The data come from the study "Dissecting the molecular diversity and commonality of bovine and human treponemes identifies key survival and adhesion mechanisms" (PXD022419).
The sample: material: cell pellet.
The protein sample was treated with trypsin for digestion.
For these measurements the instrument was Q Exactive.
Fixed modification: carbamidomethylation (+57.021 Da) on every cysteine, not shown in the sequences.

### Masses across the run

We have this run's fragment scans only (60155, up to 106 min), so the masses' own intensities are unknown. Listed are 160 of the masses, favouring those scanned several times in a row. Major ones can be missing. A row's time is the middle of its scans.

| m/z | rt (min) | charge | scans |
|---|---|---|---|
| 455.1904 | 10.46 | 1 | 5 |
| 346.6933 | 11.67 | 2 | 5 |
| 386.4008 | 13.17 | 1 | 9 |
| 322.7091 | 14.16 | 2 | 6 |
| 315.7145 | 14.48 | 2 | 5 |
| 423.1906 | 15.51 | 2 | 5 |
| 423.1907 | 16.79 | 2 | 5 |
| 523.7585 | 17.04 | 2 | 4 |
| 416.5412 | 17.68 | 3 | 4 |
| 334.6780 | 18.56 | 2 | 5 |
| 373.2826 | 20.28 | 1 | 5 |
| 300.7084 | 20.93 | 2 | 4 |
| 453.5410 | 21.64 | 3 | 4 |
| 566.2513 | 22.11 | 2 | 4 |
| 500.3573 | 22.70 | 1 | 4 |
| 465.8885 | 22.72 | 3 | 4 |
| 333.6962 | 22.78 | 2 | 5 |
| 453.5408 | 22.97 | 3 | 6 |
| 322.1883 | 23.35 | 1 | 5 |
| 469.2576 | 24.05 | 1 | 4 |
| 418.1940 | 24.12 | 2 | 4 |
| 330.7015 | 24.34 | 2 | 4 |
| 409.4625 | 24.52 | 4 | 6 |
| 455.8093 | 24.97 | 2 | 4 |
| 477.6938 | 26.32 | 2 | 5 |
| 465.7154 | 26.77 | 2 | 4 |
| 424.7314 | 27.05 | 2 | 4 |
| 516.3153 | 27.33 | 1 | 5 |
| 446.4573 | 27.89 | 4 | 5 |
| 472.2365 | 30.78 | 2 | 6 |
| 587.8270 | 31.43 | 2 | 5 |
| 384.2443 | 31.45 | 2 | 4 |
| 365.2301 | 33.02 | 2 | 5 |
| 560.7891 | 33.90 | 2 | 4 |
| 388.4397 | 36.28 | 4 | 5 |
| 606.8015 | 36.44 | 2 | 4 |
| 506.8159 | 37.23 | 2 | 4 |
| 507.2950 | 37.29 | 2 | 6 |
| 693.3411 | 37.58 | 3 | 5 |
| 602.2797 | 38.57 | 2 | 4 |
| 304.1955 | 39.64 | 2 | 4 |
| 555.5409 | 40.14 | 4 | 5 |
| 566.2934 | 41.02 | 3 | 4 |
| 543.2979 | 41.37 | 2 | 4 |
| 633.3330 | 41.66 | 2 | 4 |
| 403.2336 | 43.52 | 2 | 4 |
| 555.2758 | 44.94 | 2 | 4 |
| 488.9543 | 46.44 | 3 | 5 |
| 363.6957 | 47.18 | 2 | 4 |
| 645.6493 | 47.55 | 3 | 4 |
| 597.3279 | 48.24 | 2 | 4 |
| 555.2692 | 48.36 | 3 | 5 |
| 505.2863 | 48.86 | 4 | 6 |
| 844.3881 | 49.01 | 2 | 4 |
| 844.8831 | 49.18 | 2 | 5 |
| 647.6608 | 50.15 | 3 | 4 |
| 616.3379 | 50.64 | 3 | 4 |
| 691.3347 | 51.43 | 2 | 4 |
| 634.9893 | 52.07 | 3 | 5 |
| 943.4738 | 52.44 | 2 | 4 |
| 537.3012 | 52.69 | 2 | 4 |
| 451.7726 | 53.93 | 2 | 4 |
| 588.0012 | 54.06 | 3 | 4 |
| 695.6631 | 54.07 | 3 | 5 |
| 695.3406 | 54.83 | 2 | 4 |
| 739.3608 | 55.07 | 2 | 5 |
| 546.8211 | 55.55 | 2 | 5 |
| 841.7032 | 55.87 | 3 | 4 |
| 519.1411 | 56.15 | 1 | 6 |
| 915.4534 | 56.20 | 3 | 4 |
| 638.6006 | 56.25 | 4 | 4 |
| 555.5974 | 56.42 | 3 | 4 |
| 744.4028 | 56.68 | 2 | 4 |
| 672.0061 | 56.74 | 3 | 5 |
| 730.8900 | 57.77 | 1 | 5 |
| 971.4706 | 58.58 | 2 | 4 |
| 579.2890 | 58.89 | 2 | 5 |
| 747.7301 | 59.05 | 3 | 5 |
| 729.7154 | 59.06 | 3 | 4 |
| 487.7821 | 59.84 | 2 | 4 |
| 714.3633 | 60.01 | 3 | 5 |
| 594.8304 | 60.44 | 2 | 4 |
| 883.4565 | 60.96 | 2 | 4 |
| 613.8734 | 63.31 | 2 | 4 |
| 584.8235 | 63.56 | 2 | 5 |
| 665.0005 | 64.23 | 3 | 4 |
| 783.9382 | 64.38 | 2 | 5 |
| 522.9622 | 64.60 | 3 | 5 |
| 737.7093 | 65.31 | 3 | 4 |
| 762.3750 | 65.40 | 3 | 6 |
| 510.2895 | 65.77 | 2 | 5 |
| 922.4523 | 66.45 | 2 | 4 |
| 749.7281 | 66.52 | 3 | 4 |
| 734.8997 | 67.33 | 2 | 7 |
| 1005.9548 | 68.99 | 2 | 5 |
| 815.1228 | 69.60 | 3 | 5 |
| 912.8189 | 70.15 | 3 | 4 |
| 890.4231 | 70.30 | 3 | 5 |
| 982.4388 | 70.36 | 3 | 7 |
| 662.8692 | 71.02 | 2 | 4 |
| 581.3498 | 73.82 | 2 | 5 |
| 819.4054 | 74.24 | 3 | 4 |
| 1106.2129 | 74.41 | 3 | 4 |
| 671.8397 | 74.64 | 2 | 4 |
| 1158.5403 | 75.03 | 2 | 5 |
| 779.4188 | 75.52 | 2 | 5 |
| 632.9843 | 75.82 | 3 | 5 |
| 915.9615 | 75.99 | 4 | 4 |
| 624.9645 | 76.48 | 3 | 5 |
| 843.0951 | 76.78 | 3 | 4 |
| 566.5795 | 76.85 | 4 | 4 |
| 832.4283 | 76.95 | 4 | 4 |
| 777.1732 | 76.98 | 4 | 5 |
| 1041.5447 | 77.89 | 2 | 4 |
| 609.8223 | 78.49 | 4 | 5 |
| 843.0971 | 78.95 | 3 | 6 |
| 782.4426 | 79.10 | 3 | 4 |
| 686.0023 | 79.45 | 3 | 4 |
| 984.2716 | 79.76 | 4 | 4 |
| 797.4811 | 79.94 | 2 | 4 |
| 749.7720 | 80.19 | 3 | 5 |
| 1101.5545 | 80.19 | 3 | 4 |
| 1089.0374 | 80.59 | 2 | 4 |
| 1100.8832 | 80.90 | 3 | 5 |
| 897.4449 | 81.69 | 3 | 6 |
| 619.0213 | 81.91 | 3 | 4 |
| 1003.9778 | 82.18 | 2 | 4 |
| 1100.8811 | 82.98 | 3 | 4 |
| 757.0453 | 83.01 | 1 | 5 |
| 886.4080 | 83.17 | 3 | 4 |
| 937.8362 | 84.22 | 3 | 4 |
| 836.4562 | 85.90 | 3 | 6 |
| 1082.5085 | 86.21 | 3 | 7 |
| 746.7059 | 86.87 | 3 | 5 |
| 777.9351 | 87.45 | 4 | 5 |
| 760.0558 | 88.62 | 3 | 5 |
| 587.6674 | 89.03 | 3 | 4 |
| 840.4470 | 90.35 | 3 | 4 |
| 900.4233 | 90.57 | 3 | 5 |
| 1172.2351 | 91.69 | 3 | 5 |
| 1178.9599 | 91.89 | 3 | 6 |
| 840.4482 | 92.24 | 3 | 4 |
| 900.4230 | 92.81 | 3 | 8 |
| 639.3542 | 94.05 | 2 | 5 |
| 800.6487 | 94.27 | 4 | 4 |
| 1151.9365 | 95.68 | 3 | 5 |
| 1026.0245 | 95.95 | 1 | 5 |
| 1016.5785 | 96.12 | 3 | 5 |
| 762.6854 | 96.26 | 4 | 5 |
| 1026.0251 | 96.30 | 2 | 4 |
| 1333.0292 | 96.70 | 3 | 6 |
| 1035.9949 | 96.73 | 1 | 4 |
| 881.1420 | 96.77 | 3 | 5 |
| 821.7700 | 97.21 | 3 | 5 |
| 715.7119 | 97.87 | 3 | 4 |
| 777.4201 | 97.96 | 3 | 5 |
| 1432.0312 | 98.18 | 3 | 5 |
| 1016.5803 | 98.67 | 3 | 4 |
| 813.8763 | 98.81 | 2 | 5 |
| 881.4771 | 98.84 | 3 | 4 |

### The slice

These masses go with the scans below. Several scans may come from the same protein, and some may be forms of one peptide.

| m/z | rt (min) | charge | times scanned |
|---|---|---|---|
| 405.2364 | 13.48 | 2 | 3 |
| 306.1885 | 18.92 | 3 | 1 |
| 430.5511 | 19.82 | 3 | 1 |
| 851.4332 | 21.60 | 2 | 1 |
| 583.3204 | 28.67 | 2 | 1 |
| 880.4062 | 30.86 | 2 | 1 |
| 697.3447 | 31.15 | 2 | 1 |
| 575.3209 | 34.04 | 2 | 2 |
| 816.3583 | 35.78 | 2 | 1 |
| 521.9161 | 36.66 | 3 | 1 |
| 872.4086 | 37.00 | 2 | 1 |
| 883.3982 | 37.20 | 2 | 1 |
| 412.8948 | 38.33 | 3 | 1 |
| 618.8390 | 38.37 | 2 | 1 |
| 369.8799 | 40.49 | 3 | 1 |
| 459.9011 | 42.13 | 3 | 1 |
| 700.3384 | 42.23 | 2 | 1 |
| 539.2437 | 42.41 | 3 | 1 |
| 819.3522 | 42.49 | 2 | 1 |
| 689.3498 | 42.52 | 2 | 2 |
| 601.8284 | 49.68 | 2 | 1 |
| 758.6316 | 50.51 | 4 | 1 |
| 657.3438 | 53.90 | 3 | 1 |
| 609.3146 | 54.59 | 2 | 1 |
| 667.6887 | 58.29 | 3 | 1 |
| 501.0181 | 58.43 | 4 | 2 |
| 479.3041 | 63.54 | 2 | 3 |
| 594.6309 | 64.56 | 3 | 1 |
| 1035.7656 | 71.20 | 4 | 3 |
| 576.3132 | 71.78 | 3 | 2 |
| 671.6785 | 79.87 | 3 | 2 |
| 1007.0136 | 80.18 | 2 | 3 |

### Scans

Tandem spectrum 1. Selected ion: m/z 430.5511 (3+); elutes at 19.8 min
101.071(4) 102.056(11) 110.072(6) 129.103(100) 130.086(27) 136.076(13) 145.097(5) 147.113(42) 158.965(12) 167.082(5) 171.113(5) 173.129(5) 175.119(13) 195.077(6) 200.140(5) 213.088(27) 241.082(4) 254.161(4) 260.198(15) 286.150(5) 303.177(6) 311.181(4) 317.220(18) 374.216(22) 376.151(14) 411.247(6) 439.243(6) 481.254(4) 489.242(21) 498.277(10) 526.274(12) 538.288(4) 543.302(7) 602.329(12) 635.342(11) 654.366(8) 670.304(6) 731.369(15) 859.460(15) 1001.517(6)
Fragment assignments: y1 at 175.12; y2 at 303.18; y3 at 374.22; y4 at 489.24; y5 at 602.33; y6 at 731.37; y7 at 859.46; y2-NH3 at 286.15; b2-H2O at 241.08; b6-H2O at 670.30; a1 at 102.06; imm. Q at 101.07
Leading candidate: EETAKELDAQR, 99%
Further peaks fit a co-eluting peptide: RPGQSKPDYLK/3 at m/z 430.24, with y1 at 147.11; b2 at 254.16; y2 at 260.20; b3 at 311.18; b4 at 439.24; b5 at 526.27; y4 at 538.29; y5 at 635.34; b6 at 654.37

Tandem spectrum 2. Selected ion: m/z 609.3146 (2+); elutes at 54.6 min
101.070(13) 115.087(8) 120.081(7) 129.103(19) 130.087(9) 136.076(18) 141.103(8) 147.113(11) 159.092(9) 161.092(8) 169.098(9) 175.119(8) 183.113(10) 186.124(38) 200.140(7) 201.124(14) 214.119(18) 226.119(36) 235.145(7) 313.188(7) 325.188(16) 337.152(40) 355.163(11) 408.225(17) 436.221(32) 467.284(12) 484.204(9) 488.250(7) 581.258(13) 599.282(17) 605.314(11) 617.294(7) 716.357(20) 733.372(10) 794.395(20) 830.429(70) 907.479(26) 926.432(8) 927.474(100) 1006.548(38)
Fragment assignments: y2 at 161.09; b2 at 186.12; b2-NH3 at 169.10; b8-H2O at 926.43; imm. W at 159.09
Leading candidate: KGENEWISLAA, 30%

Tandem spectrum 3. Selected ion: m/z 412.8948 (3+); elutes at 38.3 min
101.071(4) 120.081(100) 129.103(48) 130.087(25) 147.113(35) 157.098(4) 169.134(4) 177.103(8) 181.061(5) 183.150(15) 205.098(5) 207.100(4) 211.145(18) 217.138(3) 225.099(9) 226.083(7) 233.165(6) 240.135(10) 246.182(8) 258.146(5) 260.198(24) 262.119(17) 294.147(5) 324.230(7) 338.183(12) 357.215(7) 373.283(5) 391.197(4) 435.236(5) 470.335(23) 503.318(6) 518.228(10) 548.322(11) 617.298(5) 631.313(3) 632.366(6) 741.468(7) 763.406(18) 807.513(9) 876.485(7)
Fragment assignments: y1 at 147.11; y2 at 246.18; y4 at 503.32; y5 at 632.37; y6 at 763.41; y7 at 876.49; b2 at 157.10; y1-NH3 at 130.09; y3-H2O at 357.22; a2 at 129.10; int GF-CO at 177.10; int GF at 205.10; int EK-H2O at 240.14; int EK at 258.15; int GGF at 262.12; int MEKE at 518.23; imm. F at 120.08
Leading candidate: VGGFLMEKEVK, 99%

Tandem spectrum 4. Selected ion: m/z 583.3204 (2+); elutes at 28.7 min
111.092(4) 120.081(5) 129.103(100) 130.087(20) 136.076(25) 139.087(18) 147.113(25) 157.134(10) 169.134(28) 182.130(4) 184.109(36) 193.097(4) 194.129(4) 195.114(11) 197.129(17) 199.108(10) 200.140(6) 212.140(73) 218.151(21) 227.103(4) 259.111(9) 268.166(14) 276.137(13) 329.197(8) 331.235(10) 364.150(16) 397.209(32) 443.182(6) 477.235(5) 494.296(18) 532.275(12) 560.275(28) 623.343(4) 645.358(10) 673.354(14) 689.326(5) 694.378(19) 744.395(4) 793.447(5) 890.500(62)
Fragment assignments: y1 at 147.11; y2 at 218.15; y3 at 331.24; y4 at 494.30; y5 at 623.34; y6 at 694.38; y7 at 793.45; y8 at 890.50; b2 at 276.14; y1-H2O at 129.10; y1-NH3 at 130.09; y2-H2O at 200.14; b2-CH4SO at 212.14; b2-NH3 at 259.11; int PVA at 268.17; int AEY at 364.15; int PVAE at 397.21; int AEYL at 477.24; int PVAEY at 560.28; int PVAEYL at 673.35; imm. Y at 136.08
Leading candidate: M[+15.9949]KPVAEYLAK, 99%

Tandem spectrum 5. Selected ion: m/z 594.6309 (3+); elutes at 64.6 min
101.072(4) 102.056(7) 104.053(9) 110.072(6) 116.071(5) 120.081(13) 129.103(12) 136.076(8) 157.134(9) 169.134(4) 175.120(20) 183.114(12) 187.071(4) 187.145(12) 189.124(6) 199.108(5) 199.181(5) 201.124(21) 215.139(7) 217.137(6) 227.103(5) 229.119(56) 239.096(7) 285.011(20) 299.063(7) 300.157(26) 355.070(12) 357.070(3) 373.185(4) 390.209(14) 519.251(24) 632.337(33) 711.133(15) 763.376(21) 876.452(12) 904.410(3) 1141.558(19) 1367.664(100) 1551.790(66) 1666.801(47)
Fragment assignments: y1 at 175.12; y3 at 390.21; y4 at 519.25; y5 at 632.34; y6 at 763.38; y7 at 876.45; b2 at 229.12; b3 at 300.16; y3-NH3 at 373.19; a2 at 201.12; imm. E at 102.06; imm. M at 104.05
Leading candidate: IDALPESGVLMLENTR plus an aluminium ion in place of three protons (+23.958 Da), site not determined, 90%

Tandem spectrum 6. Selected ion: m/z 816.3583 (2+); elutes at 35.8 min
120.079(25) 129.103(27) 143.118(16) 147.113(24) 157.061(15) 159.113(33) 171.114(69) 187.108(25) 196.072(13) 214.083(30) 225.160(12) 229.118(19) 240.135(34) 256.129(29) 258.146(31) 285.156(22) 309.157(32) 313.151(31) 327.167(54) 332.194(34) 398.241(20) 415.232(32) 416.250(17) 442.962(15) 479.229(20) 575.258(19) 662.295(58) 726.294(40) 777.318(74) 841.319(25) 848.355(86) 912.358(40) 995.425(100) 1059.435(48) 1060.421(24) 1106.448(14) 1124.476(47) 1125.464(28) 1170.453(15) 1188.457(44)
Fragment assignments: y1 at 147.11; y3 at 332.19; y4 at 479.23; y6 at 726.29; y7 at 841.32; y8 at 912.36; y9 at 1059.44; b2 at 171.11; b3 at 258.15; y1-H2O at 129.10; y4-CH4SO at 415.23; y6-CH4SO at 662.30; y7-CH4SO at 777.32; y8-CH4SO at 848.36; y9-CH4SO at 995.43; y10-CH4SO at 1124.48; y10-H2O at 1170.45; b3-H2O at 240.14; b4-H2O at 327.17; a2 at 143.12; imm. F at 120.08
Leading candidate: LGSSVEFADSCM[+15.9949]GQK, 99%

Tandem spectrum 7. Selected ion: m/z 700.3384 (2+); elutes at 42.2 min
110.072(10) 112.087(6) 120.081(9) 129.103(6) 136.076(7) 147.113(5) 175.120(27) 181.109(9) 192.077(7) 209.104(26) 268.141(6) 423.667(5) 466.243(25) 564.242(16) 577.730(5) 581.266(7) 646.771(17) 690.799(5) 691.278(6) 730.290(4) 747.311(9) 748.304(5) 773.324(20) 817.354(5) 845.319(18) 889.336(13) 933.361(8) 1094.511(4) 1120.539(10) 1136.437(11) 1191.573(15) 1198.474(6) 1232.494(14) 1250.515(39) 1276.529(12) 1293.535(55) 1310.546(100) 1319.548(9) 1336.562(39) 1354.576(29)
Fragment assignments: y1 at 147.11; y10 at 1120.54; y11 at 1191.57; b2 at 209.10; y1-H2O at 129.10; a2 at 181.11; imm. H at 110.07; imm. F at 120.08
Leading candidate: AHASTATIAEFMK and a sodium ion in place of a proton (+21.982 Da), position not fixed by the fragments, 40%

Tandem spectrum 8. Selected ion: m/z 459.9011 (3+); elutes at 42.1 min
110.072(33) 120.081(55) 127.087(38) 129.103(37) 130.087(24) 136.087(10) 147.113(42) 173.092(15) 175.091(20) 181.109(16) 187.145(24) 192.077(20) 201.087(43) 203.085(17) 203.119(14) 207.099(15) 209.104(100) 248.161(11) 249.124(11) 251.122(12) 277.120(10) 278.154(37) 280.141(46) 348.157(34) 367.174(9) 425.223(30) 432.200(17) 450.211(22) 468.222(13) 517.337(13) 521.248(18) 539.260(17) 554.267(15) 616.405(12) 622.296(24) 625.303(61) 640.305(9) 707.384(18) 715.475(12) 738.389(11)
Fragment assignments: y1 at 147.11; y2 at 278.15; y3 at 425.22; y4 at 554.27; y5 at 625.30; y6 at 738.39; b2 at 209.10; b3 at 280.14; b4 at 367.17; b5 at 468.22; b6 at 539.26; b7 at 640.31; y1-H2O at 129.10; y1-NH3 at 130.09; b5-H2O at 450.21; b6-H2O at 521.25; b7-H2O at 622.30; a2 at 181.11; int TA at 173.09; int AE at 201.09; int EF-CO at 249.12; int EF at 277.12; int AEF at 348.16; imm. H at 110.07; imm. F at 120.08
Leading candidate: AHASTATIAEFMK, 99%

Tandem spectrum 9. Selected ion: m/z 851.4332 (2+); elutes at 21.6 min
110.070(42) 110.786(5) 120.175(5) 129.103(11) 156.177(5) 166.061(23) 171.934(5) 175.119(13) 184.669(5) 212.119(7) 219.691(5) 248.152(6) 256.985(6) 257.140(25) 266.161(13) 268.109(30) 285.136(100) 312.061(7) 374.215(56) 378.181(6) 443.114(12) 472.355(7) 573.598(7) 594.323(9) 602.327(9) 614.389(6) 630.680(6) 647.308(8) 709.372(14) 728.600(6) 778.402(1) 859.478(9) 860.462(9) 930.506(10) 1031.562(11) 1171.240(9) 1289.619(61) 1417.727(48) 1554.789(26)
Relative to scan 1, the neutral mass is about 412.22 Da heavier. Recurring here: that scan's y1, y3, y5 and y7.
Fragment assignments: y1 at 175.12; y3 at 374.22; y5 at 602.33; y7 at 859.48; y8 at 930.51; y9 at 1031.56; y11 at 1289.62; y12 at 1417.73; y12 2+ at 709.37; y13 at 1554.79; b2 at 285.14; a2 at 257.14; int HK at 266.16; imm. H at 110.07
Leading candidate: FHKEETAKELDAQR, 99%

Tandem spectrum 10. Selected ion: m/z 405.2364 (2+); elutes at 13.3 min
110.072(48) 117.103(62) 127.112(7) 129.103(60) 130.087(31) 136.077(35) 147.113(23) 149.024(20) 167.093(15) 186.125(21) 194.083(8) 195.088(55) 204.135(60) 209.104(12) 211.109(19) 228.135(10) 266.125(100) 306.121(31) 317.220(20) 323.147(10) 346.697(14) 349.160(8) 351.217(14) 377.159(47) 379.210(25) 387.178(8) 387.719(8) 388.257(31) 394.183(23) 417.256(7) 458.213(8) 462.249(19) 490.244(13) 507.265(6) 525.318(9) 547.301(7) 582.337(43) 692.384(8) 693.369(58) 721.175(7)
Fragment assignments: y1 at 147.11; y2 at 204.14; y3 at 317.22; y4 at 388.26; y5 at 525.32; y6 at 582.34; b2 at 228.14; y1-H2O at 129.10; y1-NH3 at 130.09; y2-H2O at 186.13; y7-NH3 at 693.37; b2-NH3 at 211.11; int GHA at 266.13; int QGH at 323.15; int GHAI at 379.21; int QGHA at 394.18; imm. H at 110.07
Leading candidate: VQGHAIGK, 99%

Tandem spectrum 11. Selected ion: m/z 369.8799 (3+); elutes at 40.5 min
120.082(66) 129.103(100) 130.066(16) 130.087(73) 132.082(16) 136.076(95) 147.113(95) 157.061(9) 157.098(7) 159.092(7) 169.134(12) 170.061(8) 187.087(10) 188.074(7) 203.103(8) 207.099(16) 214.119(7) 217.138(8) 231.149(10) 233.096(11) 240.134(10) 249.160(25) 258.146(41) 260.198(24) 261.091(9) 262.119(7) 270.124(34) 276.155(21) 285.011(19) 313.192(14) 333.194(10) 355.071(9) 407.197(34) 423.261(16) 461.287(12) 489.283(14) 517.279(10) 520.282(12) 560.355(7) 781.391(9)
Fragment assignments: y1 at 147.11; y2 at 276.16; y3 at 407.20; y4 at 520.28; y7 at 781.39; y1-H2O at 129.10; y1-NH3 at 130.09; y2-H2O at 258.15; y2-NH3 2+ at 130.07; int VGG at 214.12; int GGF at 262.12; imm. F at 120.08
Leading candidate: VKVGGFLMEK, 99%

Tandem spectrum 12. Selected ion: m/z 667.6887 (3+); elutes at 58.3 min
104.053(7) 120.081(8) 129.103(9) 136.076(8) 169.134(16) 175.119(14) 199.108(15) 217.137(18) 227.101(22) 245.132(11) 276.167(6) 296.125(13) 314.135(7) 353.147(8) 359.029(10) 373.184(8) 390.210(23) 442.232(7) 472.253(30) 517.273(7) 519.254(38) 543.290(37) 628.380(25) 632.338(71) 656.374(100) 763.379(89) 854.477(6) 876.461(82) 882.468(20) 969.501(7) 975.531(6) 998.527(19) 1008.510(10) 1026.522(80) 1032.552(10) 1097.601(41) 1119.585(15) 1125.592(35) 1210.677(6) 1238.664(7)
Compared with scan 5, the neutral mass is about 219.17 Da heavier. Recurring here: that scan's y1, y3, y4, y5, y6 and y7.
Fragment assignments: y1 at 175.12; y2 at 276.17; y3 at 390.21; y4 at 519.25; y5 at 632.34; y6 at 763.38; y7 at 876.46; y8 at 975.53; y9 at 1032.55; y10 at 1119.59; b4 at 472.25; b5 at 543.29; b6 at 656.37; b8 at 882.47; b9 at 969.50; b10 at 1026.52; b11 at 1125.59; y3-NH3 at 373.18; b10-H2O at 1008.51; a6 at 628.38; a8 at 854.48; a10 at 998.53; a11 at 1097.60; int PE-CO at 199.11; int LM-CO at 217.14; int PE at 227.10; int LM at 245.13; int PES-H2O at 296.13; int PES at 314.14; imm. M at 104.05
Leading candidate: SRIDALPESGVLMLENTR, 99%

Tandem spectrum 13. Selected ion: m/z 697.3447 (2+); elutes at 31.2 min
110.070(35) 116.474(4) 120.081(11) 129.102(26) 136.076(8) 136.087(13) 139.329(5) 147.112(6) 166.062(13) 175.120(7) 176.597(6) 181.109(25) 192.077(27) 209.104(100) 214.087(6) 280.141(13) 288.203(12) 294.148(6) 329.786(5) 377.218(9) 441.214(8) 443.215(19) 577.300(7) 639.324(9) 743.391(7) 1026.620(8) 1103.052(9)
Relative to scan 8, this peptide measures about 15.99 Da heavier. The peaks in common include that scan's b2, b3 and y1. Shifted by that mass: that scan's y2 to 294.15, y3 to 441.21.
Fragment assignments: y1 at 147.11; y2 at 294.15; y3 at 441.21; b2 at 209.10; b3 at 280.14; y1-H2O at 129.10; y3-CH4SO at 377.22; y5-CH4SO at 577.30; a2 at 181.11; imm. H at 110.07; imm. F at 120.08
Leading candidate: AHASTATIAEFM[+15.9949]K, 90%

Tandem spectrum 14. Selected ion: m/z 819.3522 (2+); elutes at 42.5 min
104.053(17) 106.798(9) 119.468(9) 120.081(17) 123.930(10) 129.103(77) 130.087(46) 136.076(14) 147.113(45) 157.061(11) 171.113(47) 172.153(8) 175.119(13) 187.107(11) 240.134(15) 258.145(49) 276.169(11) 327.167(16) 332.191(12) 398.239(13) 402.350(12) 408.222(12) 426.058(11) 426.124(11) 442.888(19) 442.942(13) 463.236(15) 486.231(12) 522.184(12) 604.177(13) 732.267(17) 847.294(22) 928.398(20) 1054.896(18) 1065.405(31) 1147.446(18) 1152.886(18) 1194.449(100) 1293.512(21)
Against scan 6, the neutral mass is about 5.99 Da heavier. The peaks in common include that scan's b2, b3, y1 and y3. Shifted by that mass: scan 6's y7 to 847.29, y9 to 1065.41.
Fragment assignments: y1 at 147.11; y3 at 332.19; y4 at 463.24; y7 at 847.29; y9 at 1065.41; y10 at 1194.45; y11 at 1293.51; b2 at 171.11; b3 at 258.15; b9 at 928.40; y1-H2O at 129.10; y1-NH3 at 130.09; b3-H2O at 240.13; b4-H2O at 327.17; int SV at 187.11; imm. M at 104.05; imm. F at 120.08
Leading candidate: LGSSVEFADSCMGQK + a sodium ion in place of a proton (+21.982 Da) (site open), 90%

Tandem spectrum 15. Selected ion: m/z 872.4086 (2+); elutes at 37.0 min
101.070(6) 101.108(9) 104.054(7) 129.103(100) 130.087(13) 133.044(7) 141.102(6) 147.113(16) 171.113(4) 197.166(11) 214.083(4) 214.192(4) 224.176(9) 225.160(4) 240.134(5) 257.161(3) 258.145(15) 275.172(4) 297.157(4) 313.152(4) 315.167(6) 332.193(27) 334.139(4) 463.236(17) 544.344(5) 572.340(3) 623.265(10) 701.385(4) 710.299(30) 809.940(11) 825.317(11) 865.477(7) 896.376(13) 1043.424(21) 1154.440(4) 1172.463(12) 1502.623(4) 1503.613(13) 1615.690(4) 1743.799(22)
Relative to scan 14, this peptide measures about 106.11 Da heavier. Recurring here: that scan's y1, y3 and y4.
Fragment assignments: y1 at 147.11; y2 at 275.17; y3 at 332.19; y4 at 463.24; y5 at 623.27; y6 at 710.30; y7 at 825.32; y8 at 896.38; y9 at 1043.42; y10 at 1172.46; y14 at 1502.62; y15 at 1615.69; b6 at 572.34; b7 at 701.39; y1-H2O at 129.10; y1-NH3 at 130.09; y2-H2O at 257.16; y2-NH3 at 258.15; y3-NH3 at 315.17; b2-H2O at 224.18; b2-NH3 at 225.16; a1 at 101.11; a2 at 214.19; a6 at 544.34; precursor at 1743.80; int LG at 171.11; int FAD at 334.14; imm. Q at 101.07; imm. M at 104.05; imm. C(cam) at 133.04
Leading candidate: KLGSSVEFADSCMGQK, 99%

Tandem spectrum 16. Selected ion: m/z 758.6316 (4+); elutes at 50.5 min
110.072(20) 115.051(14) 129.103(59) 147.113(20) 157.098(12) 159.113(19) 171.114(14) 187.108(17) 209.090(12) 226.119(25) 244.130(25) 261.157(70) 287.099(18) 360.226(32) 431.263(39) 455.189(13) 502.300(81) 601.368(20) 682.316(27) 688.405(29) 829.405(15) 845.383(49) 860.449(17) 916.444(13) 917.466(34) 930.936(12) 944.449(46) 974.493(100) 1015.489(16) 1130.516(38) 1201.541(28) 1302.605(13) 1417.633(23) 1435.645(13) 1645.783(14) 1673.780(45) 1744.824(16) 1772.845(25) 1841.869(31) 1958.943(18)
Fragment assignments: y1 at 147.11; y2 at 261.16; y3 at 360.23; y4 at 431.26; y5 at 502.30; y6 at 601.37; y7 at 688.41; y9 at 860.45; y10 at 917.47; y11 at 974.49; b7 at 682.32; b8 at 845.38; b9 at 944.45; b10 at 1015.49; b11 at 1130.52; b12 at 1201.54; b13 at 1302.61; b14 at 1417.63; b17 at 1673.78; b18 at 1772.85; b20 at 1958.94; y1-H2O at 129.10; y2-NH3 at 244.13; b19-H2O at 1841.87; a17 at 1645.78; int GG at 115.05; int VG at 157.10; int VS-CO at 159.11; int VA at 171.11; int VS at 187.11; int GGGD at 287.10; imm. H at 110.07
Leading candidate: GTSEVAHYVADATDKGAVSVVGGGDSVAAVNK, 99%

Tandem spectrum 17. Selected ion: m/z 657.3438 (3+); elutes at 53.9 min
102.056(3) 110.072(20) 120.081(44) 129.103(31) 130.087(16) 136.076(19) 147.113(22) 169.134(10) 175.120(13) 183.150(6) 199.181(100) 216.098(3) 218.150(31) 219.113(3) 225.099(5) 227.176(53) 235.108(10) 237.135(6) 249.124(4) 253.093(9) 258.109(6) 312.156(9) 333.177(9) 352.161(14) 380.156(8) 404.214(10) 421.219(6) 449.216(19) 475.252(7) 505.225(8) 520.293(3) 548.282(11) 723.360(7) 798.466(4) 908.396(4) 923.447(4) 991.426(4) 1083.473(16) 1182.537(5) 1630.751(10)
Fragment assignments: y1 at 147.11; y2 at 218.15; y3 at 333.18; y4 at 404.21; y5 at 475.25; y7 at 723.36; y9 at 923.45; y10 at 1083.47; y11 at 1182.54; y15 at 1630.75; b2 at 227.18; y1-H2O at 129.10; y1-NH3 at 130.09; a2 at 199.18; int FA at 219.11; int DH-CO at 225.10; int HV at 237.14; int TF at 249.12; int DH at 253.09; int AAD at 258.11; int PVD at 312.16; int VDH at 352.16; int PVDH at 449.22; int PVDHV at 548.28; imm. E at 102.06; imm. H at 110.07; imm. F at 120.08
Leading candidate: IILPVDHVCAETFAADAK, 99%

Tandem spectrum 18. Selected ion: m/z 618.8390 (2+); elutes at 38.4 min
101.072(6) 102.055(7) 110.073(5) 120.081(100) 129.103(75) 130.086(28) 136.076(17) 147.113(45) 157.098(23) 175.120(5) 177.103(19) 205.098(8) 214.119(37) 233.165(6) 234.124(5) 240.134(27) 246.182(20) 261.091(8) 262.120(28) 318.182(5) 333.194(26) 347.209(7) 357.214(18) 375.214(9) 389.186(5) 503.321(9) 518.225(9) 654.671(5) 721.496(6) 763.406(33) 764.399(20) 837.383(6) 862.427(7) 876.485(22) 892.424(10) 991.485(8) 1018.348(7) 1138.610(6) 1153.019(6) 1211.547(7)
The same neutral mass as scan 3, at another charge and at about the same time. The peaks in common include that scan's b2, y1, y2, y4, y6 and y7.
Fragment assignments: y1 at 147.11; y2 at 246.18; y4 at 503.32; y6 at 763.41; y7 at 876.49; b2 at 157.10; b3 at 214.12; b9 at 991.49; y1-NH3 at 130.09; y3-H2O at 357.21; a2 at 129.10; int GF-CO at 177.10; int GF at 205.10; int ME at 261.09; int GGF at 262.12; int GFL at 318.18; int MEK at 389.19; int MEKE at 518.23; imm. E at 102.06; imm. F at 120.08
Leading candidate: VGGFLMEKEVK, 99%

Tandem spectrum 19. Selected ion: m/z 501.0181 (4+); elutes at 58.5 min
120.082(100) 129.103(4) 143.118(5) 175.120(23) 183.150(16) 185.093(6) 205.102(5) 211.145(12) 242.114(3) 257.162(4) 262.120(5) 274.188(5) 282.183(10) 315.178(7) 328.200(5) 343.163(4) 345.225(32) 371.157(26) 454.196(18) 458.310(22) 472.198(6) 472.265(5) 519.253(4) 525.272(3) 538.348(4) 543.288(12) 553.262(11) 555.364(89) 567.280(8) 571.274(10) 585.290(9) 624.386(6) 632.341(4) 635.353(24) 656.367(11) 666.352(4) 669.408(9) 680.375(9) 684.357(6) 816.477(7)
Same neutral mass as scan 12, at another charge and at about the same time. Shared peaks include that scan's b5, b6, y1, y4 and y5.
Fragment assignments: y1 at 175.12; y4 at 519.25; y5 at 632.34; b5 at 543.29; b6 at 656.37; b5-H2O at 525.27
Leading candidate: SRIDALPESGVLMLENTR, 90%
Further peaks fit a co-eluting peptide: IPSGETVFNPLAVR/3 at m/z 500.61, with b2 at 211.15; y2 at 274.19; y3 at 345.23; y4 at 458.31; y5 at 555.36; b6 at 585.29; y6 at 669.41; b7 at 684.36; y7 at 816.48

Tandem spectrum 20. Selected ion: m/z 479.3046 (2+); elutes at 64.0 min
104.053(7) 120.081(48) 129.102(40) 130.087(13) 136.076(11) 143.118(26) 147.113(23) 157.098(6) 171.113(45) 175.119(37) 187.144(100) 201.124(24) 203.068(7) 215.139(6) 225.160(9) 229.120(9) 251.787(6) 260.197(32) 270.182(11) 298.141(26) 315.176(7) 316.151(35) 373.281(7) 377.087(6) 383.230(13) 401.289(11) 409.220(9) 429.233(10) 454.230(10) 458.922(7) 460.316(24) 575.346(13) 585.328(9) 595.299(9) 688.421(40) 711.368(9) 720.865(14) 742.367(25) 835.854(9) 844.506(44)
Fragment assignments: y1 at 147.11; y2 at 260.20; y3 at 373.28; y4 at 460.32; y5 at 575.35; y6 at 688.42; y8 at 844.51; b2 at 171.11; b3 at 270.18; b6 at 585.33; y1-H2O at 129.10; y1-NH3 at 130.09; a2 at 143.12; int LDS-H2O at 298.14; int LDS at 316.15; int LDSL at 429.23
Leading candidate: IGVLDSLLK, 99%

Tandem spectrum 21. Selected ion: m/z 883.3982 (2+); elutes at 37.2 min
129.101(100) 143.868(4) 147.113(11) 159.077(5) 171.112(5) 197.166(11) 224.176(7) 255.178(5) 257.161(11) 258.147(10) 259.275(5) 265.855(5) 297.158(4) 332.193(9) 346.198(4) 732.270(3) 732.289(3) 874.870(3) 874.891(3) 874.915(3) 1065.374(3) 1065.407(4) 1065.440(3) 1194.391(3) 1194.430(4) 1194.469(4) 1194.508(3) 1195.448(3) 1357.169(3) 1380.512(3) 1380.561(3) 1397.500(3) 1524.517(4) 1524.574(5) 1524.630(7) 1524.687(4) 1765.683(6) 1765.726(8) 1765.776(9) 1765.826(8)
Fragment assignments: y1 at 147.11; y3 at 332.19; y9 at 1065.41; y10 at 1194.47; y12 at 1380.56; y14 at 1524.63; y1-H2O at 129.10; y2-H2O at 257.16; y2-NH3 at 258.15; b2-H2O at 224.18; precursor-NH3 2+ at 874.89
Leading candidate: KLGSSVEFADSCMGQK plus a sodium ion in place of a proton (+21.982 Da), site not determined, 40%

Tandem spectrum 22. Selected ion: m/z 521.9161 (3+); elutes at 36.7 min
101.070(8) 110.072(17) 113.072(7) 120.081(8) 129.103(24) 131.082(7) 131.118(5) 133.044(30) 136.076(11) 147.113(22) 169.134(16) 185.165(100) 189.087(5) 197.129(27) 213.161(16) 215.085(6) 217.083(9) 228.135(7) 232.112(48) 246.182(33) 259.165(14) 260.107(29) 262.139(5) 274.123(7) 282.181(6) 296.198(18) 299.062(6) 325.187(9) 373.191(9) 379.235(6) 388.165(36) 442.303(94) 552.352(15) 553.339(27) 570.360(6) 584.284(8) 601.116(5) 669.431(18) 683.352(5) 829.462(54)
Fragment assignments: y1 at 147.11; y2 at 262.14; y1-H2O at 129.10; a2 at 131.08; imm. H at 110.07; imm. Y at 136.08
Leading candidate: GTSEVAHYVADATDK, 60%

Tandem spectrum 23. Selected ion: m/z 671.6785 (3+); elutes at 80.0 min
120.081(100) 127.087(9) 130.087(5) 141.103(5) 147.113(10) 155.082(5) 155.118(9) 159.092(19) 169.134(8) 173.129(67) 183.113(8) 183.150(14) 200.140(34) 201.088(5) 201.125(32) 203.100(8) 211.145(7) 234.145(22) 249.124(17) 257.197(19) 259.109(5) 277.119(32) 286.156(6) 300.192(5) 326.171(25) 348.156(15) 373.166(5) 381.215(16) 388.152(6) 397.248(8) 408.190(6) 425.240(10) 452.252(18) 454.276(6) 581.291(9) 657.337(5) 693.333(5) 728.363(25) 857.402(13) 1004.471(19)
Fragment assignments: y1 at 147.11; y2 at 234.15; y3 at 381.22; y4 at 452.25; y5 at 581.29; y6 at 728.36; y7 at 857.40; y8 at 1004.47; b2 at 201.13; b3 at 300.19; b6 at 657.34; y1-NH3 at 130.09; b2-H2O at 183.11; a2 at 173.13; int GP-CO at 127.09; int GP at 155.08; int EA at 201.09; int FE-CO at 249.12; int FE-H2O at 259.11; int FE at 277.12; int VW at 286.16; int FEA at 348.16; imm. F at 120.08; imm. W at 159.09
Leading candidate: SIVWNGPVGVFEFEAFSK, 99%

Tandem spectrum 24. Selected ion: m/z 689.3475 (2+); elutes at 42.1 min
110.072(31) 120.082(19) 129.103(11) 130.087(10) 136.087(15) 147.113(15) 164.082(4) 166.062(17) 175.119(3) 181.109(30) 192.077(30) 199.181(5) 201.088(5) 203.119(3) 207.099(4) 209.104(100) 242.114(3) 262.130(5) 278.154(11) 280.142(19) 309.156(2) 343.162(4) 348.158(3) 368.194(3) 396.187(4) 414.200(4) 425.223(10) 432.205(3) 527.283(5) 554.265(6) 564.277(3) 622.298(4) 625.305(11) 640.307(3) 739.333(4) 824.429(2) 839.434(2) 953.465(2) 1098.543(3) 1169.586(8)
The same neutral mass as scan 8, at another charge and at about the same time. Shared peaks include that scan's b2, b3, b7, y1, y2, y3, y4 and y5.
Fragment assignments: y1 at 147.11; y2 at 278.15; y3 at 425.22; y4 at 554.27; y5 at 625.31; y7 at 839.43; y10 at 1098.54; y11 at 1169.59; b2 at 209.10; b3 at 280.14; b7 at 640.31; b9 at 824.43; b10 at 953.47; y1-H2O at 129.10; y1-NH3 at 130.09; b3-H2O at 262.13; b7-H2O at 622.30; b8-H2O 2+ at 368.19; a2 at 181.11; int AE at 201.09; int AEF at 348.16; imm. H at 110.07; imm. F at 120.08
Leading candidate: AHASTATIAEFMK, 99%

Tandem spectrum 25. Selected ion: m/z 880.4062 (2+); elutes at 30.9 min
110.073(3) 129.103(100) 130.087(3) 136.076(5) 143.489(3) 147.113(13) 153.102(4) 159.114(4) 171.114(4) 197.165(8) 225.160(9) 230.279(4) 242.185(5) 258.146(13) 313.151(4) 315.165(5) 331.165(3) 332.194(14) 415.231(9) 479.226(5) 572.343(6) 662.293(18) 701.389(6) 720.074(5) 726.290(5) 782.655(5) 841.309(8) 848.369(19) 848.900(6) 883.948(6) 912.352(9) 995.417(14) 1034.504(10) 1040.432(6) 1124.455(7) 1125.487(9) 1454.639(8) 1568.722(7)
Relative to scan 15, the neutral mass is about 16.00 Da heavier. Recurring here: that scan's b6, b7, y1 and y3. Moved by the same mass: that scan's y4 to 479.23, y6 to 726.29, y7 to 841.31, y8 to 912.35.
Fragment assignments: y1 at 147.11; y3 at 332.19; y4 at 479.23; y6 at 726.29; y7 at 841.31; y8 at 912.35; b2 at 242.19; b6 at 572.34; b7 at 701.39; b10 at 1034.50; y1-H2O at 129.10; y1-NH3 at 130.09; y2-NH3 at 258.15; y3-NH3 at 315.17; y4-CH4SO at 415.23; y6-CH4SO at 662.29; y9-CH4SO at 995.42; b2-NH3 at 225.16
Leading candidate: KLGSSVEFADSCM[+15.9949]GQK, 99%

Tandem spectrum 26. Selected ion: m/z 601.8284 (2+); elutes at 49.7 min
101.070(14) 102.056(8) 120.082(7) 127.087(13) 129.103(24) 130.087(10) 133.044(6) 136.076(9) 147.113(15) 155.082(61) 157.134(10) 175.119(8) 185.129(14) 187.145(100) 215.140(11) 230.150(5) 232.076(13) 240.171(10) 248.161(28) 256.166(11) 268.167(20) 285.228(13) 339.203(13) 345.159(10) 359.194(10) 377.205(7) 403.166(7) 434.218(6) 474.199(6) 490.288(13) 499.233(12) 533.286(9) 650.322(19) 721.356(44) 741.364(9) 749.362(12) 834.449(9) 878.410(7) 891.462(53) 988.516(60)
Fragment assignments: y1 at 147.11; y2 at 248.16; y3 at 377.21; y4 at 490.29; y5 at 650.32; y6 at 721.36; y7 at 834.45; y8 at 891.46; y9 at 988.52; b2 at 215.14; y1-H2O at 129.10; y1-NH3 at 130.09; y2-H2O at 230.15; y3-H2O at 359.19; a2 at 187.15; int PG-CO at 127.09; int PG at 155.08; int IA-CO at 157.13; int IA at 185.13; int AC at 232.08; int LPG at 268.17; int PGIA at 339.20; int IAC at 345.16; int CLE at 403.17; int ACLE at 474.20; int PGIAC at 499.23; imm. E at 102.06; imm. C(cam) at 133.04
Leading candidate: TLPGIACLETK, 99%

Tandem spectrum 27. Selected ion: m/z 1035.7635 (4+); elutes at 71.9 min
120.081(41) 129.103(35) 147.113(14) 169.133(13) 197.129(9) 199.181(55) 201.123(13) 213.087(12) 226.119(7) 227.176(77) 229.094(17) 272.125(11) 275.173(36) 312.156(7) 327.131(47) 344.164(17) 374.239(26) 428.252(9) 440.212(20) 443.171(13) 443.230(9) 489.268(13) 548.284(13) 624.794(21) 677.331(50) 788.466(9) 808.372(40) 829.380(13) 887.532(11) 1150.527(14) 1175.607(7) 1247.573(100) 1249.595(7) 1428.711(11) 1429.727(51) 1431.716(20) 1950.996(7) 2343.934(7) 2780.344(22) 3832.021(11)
Fragment assignments: y1 at 147.11; y3 at 275.17; y4 at 374.24; y5 at 489.27; y7 at 677.33; y8 at 808.37; y11 at 1150.53; y12 at 1247.57; b2 at 227.18; b7 at 788.47; b8 at 887.53; b26 at 2780.34; y1-H2O at 129.10; y2-NH3 at 201.12; a2 at 199.18; int PV-CO at 169.13; int PV at 197.13; int PD at 213.09; int VDG at 272.13; int PVD at 312.16; int PDN at 327.13; int PVM[+15.9949] at 344.16; int IPDN at 440.21; int PVM[+15.9949]V at 443.23; int PVDHV at 548.28; imm. F at 120.08
Leading candidate: IILPVDHVCAETFAADAKPVM[+15.9949]VDGVDIPDNLMGMDVGAK, 90%

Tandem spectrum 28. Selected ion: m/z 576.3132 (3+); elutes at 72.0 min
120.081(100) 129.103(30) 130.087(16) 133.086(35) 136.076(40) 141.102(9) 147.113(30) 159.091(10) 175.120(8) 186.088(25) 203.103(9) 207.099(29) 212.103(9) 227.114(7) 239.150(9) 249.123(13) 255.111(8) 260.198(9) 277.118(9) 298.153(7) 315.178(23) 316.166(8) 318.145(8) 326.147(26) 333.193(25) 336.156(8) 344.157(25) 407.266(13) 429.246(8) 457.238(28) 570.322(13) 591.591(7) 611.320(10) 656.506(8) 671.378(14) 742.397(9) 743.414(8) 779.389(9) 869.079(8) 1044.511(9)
Fragment assignments: y1 at 147.11; y2 at 260.20; y3 at 407.27; y5 at 671.38; y10 at 1044.51; b2 at 186.09; b4 at 344.16; b5 at 457.24; b6 at 570.32; y1-H2O at 129.10; y1-NH3 at 130.09; b3-H2O at 255.11; b4-H2O at 326.15; a5 at 429.25; int TF at 249.12; int AYT-H2O at 318.15; int AYT at 336.16; imm. F at 120.08; imm. Y at 136.08
Leading candidate: NASALIIGGGMAYTFLK, 99%

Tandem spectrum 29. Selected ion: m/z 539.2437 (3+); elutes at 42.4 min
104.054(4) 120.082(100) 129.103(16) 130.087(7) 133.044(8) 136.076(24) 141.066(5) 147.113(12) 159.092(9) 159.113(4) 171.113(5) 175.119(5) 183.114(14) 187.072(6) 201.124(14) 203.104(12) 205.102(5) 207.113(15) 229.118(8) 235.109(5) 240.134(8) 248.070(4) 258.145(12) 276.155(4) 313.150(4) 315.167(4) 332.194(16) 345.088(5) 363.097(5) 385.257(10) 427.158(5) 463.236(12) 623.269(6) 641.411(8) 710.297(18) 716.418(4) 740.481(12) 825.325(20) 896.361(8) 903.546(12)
Against scan 6, this peptide measures about 15.99 Da lighter. The peaks in common include scan 6's b2, b3, y1 and y3. Moved by the same mass: scan 6's y4 to 463.24, y6 to 710.30, y7 to 825.33, y8 to 896.36.
Fragment assignments: y1 at 147.11; y3 at 332.19; y4 at 463.24; y5 at 623.27; y6 at 710.30; y7 at 825.33; y8 at 896.36; b2 at 171.11; b3 at 258.15; y1-H2O at 129.10; y1-NH3 at 130.09; y3-NH3 at 315.17; b3-H2O at 240.13; int AD at 187.07; int VE-CO at 201.12; int VE at 229.12; int SC at 248.07; int DSC-H2O at 345.09; int DSC at 363.10; imm. M at 104.05; imm. F at 120.08; imm. C(cam) at 133.04
Leading candidate: LGSSVEFADSCMGQK, 99%

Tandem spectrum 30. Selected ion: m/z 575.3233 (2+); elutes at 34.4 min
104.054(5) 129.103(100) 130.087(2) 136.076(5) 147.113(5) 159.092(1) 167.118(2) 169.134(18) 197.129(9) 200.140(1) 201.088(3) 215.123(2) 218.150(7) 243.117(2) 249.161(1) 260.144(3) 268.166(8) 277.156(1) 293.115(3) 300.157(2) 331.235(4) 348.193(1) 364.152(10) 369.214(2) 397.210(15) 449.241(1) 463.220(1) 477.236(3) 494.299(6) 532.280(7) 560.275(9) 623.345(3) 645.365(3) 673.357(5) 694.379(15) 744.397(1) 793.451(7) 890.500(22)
Relative to scan 4, this peptide measures about 15.99 Da lighter. The peaks in common include scan 4's y1, y2, y3, y4, y5, y6, y7 and y8. Moved by the same mass: that scan's b2 to 260.14.
Fragment assignments: y1 at 147.11; y2 at 218.15; y3 at 331.24; y4 at 494.30; y5 at 623.35; y6 at 694.38; y7 at 793.45; y8 at 890.50; b2 at 260.14; y1-H2O at 129.10; y1-NH3 at 130.09; y2-H2O at 200.14; b2-NH3 at 243.12; int PVA at 268.17; int VAE at 300.16; int YLA at 348.19; int AEY at 364.15; int PVAE at 397.21; int VAEY at 463.22; int AEYL at 477.24; int PVAEY at 560.28; int PVAEYL at 673.36; imm. M at 104.05; imm. Y at 136.08
Leading candidate: MKPVAEYLAK, 99%

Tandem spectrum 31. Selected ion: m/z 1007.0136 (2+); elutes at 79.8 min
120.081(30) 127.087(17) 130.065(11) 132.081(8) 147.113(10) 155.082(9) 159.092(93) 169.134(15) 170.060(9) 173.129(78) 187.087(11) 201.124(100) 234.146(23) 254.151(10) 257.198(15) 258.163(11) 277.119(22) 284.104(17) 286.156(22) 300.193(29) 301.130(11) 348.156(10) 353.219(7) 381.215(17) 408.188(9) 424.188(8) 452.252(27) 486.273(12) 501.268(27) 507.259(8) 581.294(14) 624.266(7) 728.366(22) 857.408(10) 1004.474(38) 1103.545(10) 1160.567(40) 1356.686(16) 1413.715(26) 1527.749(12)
Same neutral mass as scan 23, in a different charge state and at about the same time. Shared peaks include scan 23's y1, y2, y3, y4, y5, y6, y7 and y8.
Fragment assignments: y1 at 147.11; y2 at 234.15; y3 at 381.22; y4 at 452.25; y5 at 581.29; y6 at 728.37; y7 at 857.41; y8 at 1004.47; y9 at 1103.55; y10 at 1160.57; y12 at 1356.69; y13 at 1413.72; y14 at 1527.75; b2 at 201.12; b3 at 300.19; b4 at 486.27; a2 at 173.13; int GP-CO at 127.09; int GP at 155.08; int GPV at 254.15; int VW-CO at 258.16; int FE at 277.12; int VW at 286.16; int WN at 301.13; int FEA at 348.16; int PVGV at 353.22; int FEF at 424.19; imm. F at 120.08; imm. W at 159.09
Leading candidate: SIVWNGPVGVFEFEAFSK, 99%

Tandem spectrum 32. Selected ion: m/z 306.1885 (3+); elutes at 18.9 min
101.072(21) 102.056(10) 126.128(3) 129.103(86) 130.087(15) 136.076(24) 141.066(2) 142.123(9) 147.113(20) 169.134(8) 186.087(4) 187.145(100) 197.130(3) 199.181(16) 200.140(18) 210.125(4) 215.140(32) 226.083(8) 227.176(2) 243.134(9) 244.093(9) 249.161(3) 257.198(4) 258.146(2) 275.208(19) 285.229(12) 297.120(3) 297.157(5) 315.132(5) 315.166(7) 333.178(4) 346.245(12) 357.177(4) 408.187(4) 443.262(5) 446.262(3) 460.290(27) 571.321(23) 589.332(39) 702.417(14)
Fragment assignments: y1 at 147.11; y2 at 275.21; y3 at 346.25; y4 at 460.29; y5 at 589.33; y6 at 702.42; b2 at 215.14; y1-H2O at 129.10; y1-NH3 at 130.09; y2-H2O at 257.20; y4-NH3 at 443.26; y5-H2O at 571.32; b2-H2O at 197.13; a2 at 187.15; int NA at 186.09; int LL-CO at 199.18; int AK at 200.14; int EN-H2O at 226.08; int LL at 227.18; int LE at 243.13; int EN at 244.09; int ENA-H2O at 297.12; int ENA at 315.13; int LEN at 357.18; imm. E at 102.06
Leading candidate: TLLENAKK, 99%

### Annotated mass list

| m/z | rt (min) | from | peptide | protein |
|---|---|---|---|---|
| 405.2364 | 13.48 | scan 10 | VQGHAIGK | pgk |
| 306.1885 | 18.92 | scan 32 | TLLENAKK | pgk |
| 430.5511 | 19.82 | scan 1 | EETAKELDAQR | pgk |
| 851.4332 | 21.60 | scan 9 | FHKEETAKELDAQR | pgk |
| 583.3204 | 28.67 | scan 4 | M[+15.9949]KPVAEYLAK | pgk |
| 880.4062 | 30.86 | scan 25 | KLGSSVEFADSCM[+15.9949]GQK | pgk |
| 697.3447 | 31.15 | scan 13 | AHASTATIAEFM[+15.9949]K | pgk |
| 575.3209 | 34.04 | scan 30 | MKPVAEYLAK | pgk |
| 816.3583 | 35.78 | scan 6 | LGSSVEFADSCM[+15.9949]GQK | pgk |
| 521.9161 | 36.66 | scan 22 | GTSEVAHYVADATDK (uncertain) | pgk, if the peptide is right |
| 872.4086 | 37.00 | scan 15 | KLGSSVEFADSCMGQK | pgk |
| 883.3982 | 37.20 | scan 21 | KLGSSVEFADSCMGQK, carrying a sodium ion in place of a proton (+21.982 Da) at an undetermined site (only a guess) | pgk, if the peptide is right |
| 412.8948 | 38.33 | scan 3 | VGGFLMEKEVK | pgk |
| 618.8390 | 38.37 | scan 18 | VGGFLMEKEVK | pgk |
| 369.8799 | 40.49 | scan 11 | VKVGGFLMEK | pgk |
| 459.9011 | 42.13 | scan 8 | AHASTATIAEFMK | pgk |
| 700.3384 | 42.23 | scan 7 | AHASTATIAEFMK + a sodium ion in place of a proton (+21.982 Da) (site open) (only a guess) | pgk, if the peptide is right |
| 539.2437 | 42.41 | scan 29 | LGSSVEFADSCMGQK | pgk |
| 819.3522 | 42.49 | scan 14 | LGSSVEFADSCMGQK plus a sodium ion in place of a proton (+21.982 Da), site not determined | pgk |
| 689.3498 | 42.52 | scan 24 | AHASTATIAEFMK | pgk |
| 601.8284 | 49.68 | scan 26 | TLPGIACLETK | pgk |
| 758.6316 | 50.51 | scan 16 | GTSEVAHYVADATDKGAVSVVGGGDSVAAVNK | pgk |
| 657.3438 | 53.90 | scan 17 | IILPVDHVCAETFAADAK | pgk |
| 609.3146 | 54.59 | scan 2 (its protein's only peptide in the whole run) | KGENEWISLAA (only a guess) | Uncharacterized protein (A0AAE6IU84), if the peptide is right (rests on one peptide) |
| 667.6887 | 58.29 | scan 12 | SRIDALPESGVLMLENTR | pgk |
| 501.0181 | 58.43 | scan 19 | SRIDALPESGVLMLENTR | pgk |
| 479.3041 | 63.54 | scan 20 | IGVLDSLLK | pgk |
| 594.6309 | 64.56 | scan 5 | IDALPESGVLMLENTR and an aluminium ion in place of three protons (+23.958 Da), position not fixed by the fragments | pgk |
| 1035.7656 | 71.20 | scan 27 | IILPVDHVCAETFAADAKPVM[+15.9949]VDGVDIPDNLMGMDVGAK | pgk |
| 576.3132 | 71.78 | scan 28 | NASALIIGGGMAYTFLK | pgk |
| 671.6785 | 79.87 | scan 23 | SIVWNGPVGVFEFEAFSK | pgk |
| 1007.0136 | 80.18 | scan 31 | SIVWNGPVGVFEFEAFSK | pgk |

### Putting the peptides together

- Scans 1, 3, 4, 5, 6, 8, 9, 10, 11, 12, 13, 14, 15, 16, 17, 18, 19, 20, 23, 24, 25, 26, 27, 28, 29, 30, 31 and 32: 19 peptides of Phosphoglycerate kinase (pgk, A0A0B7GTT2, Treponema phagedenis). These scans cover residues 93-150, 174-199, 225-258, 271-278, 283-321, 335-384 and 409-419 of its 419 residues. Scans 7, 21 and 22 may belong here too.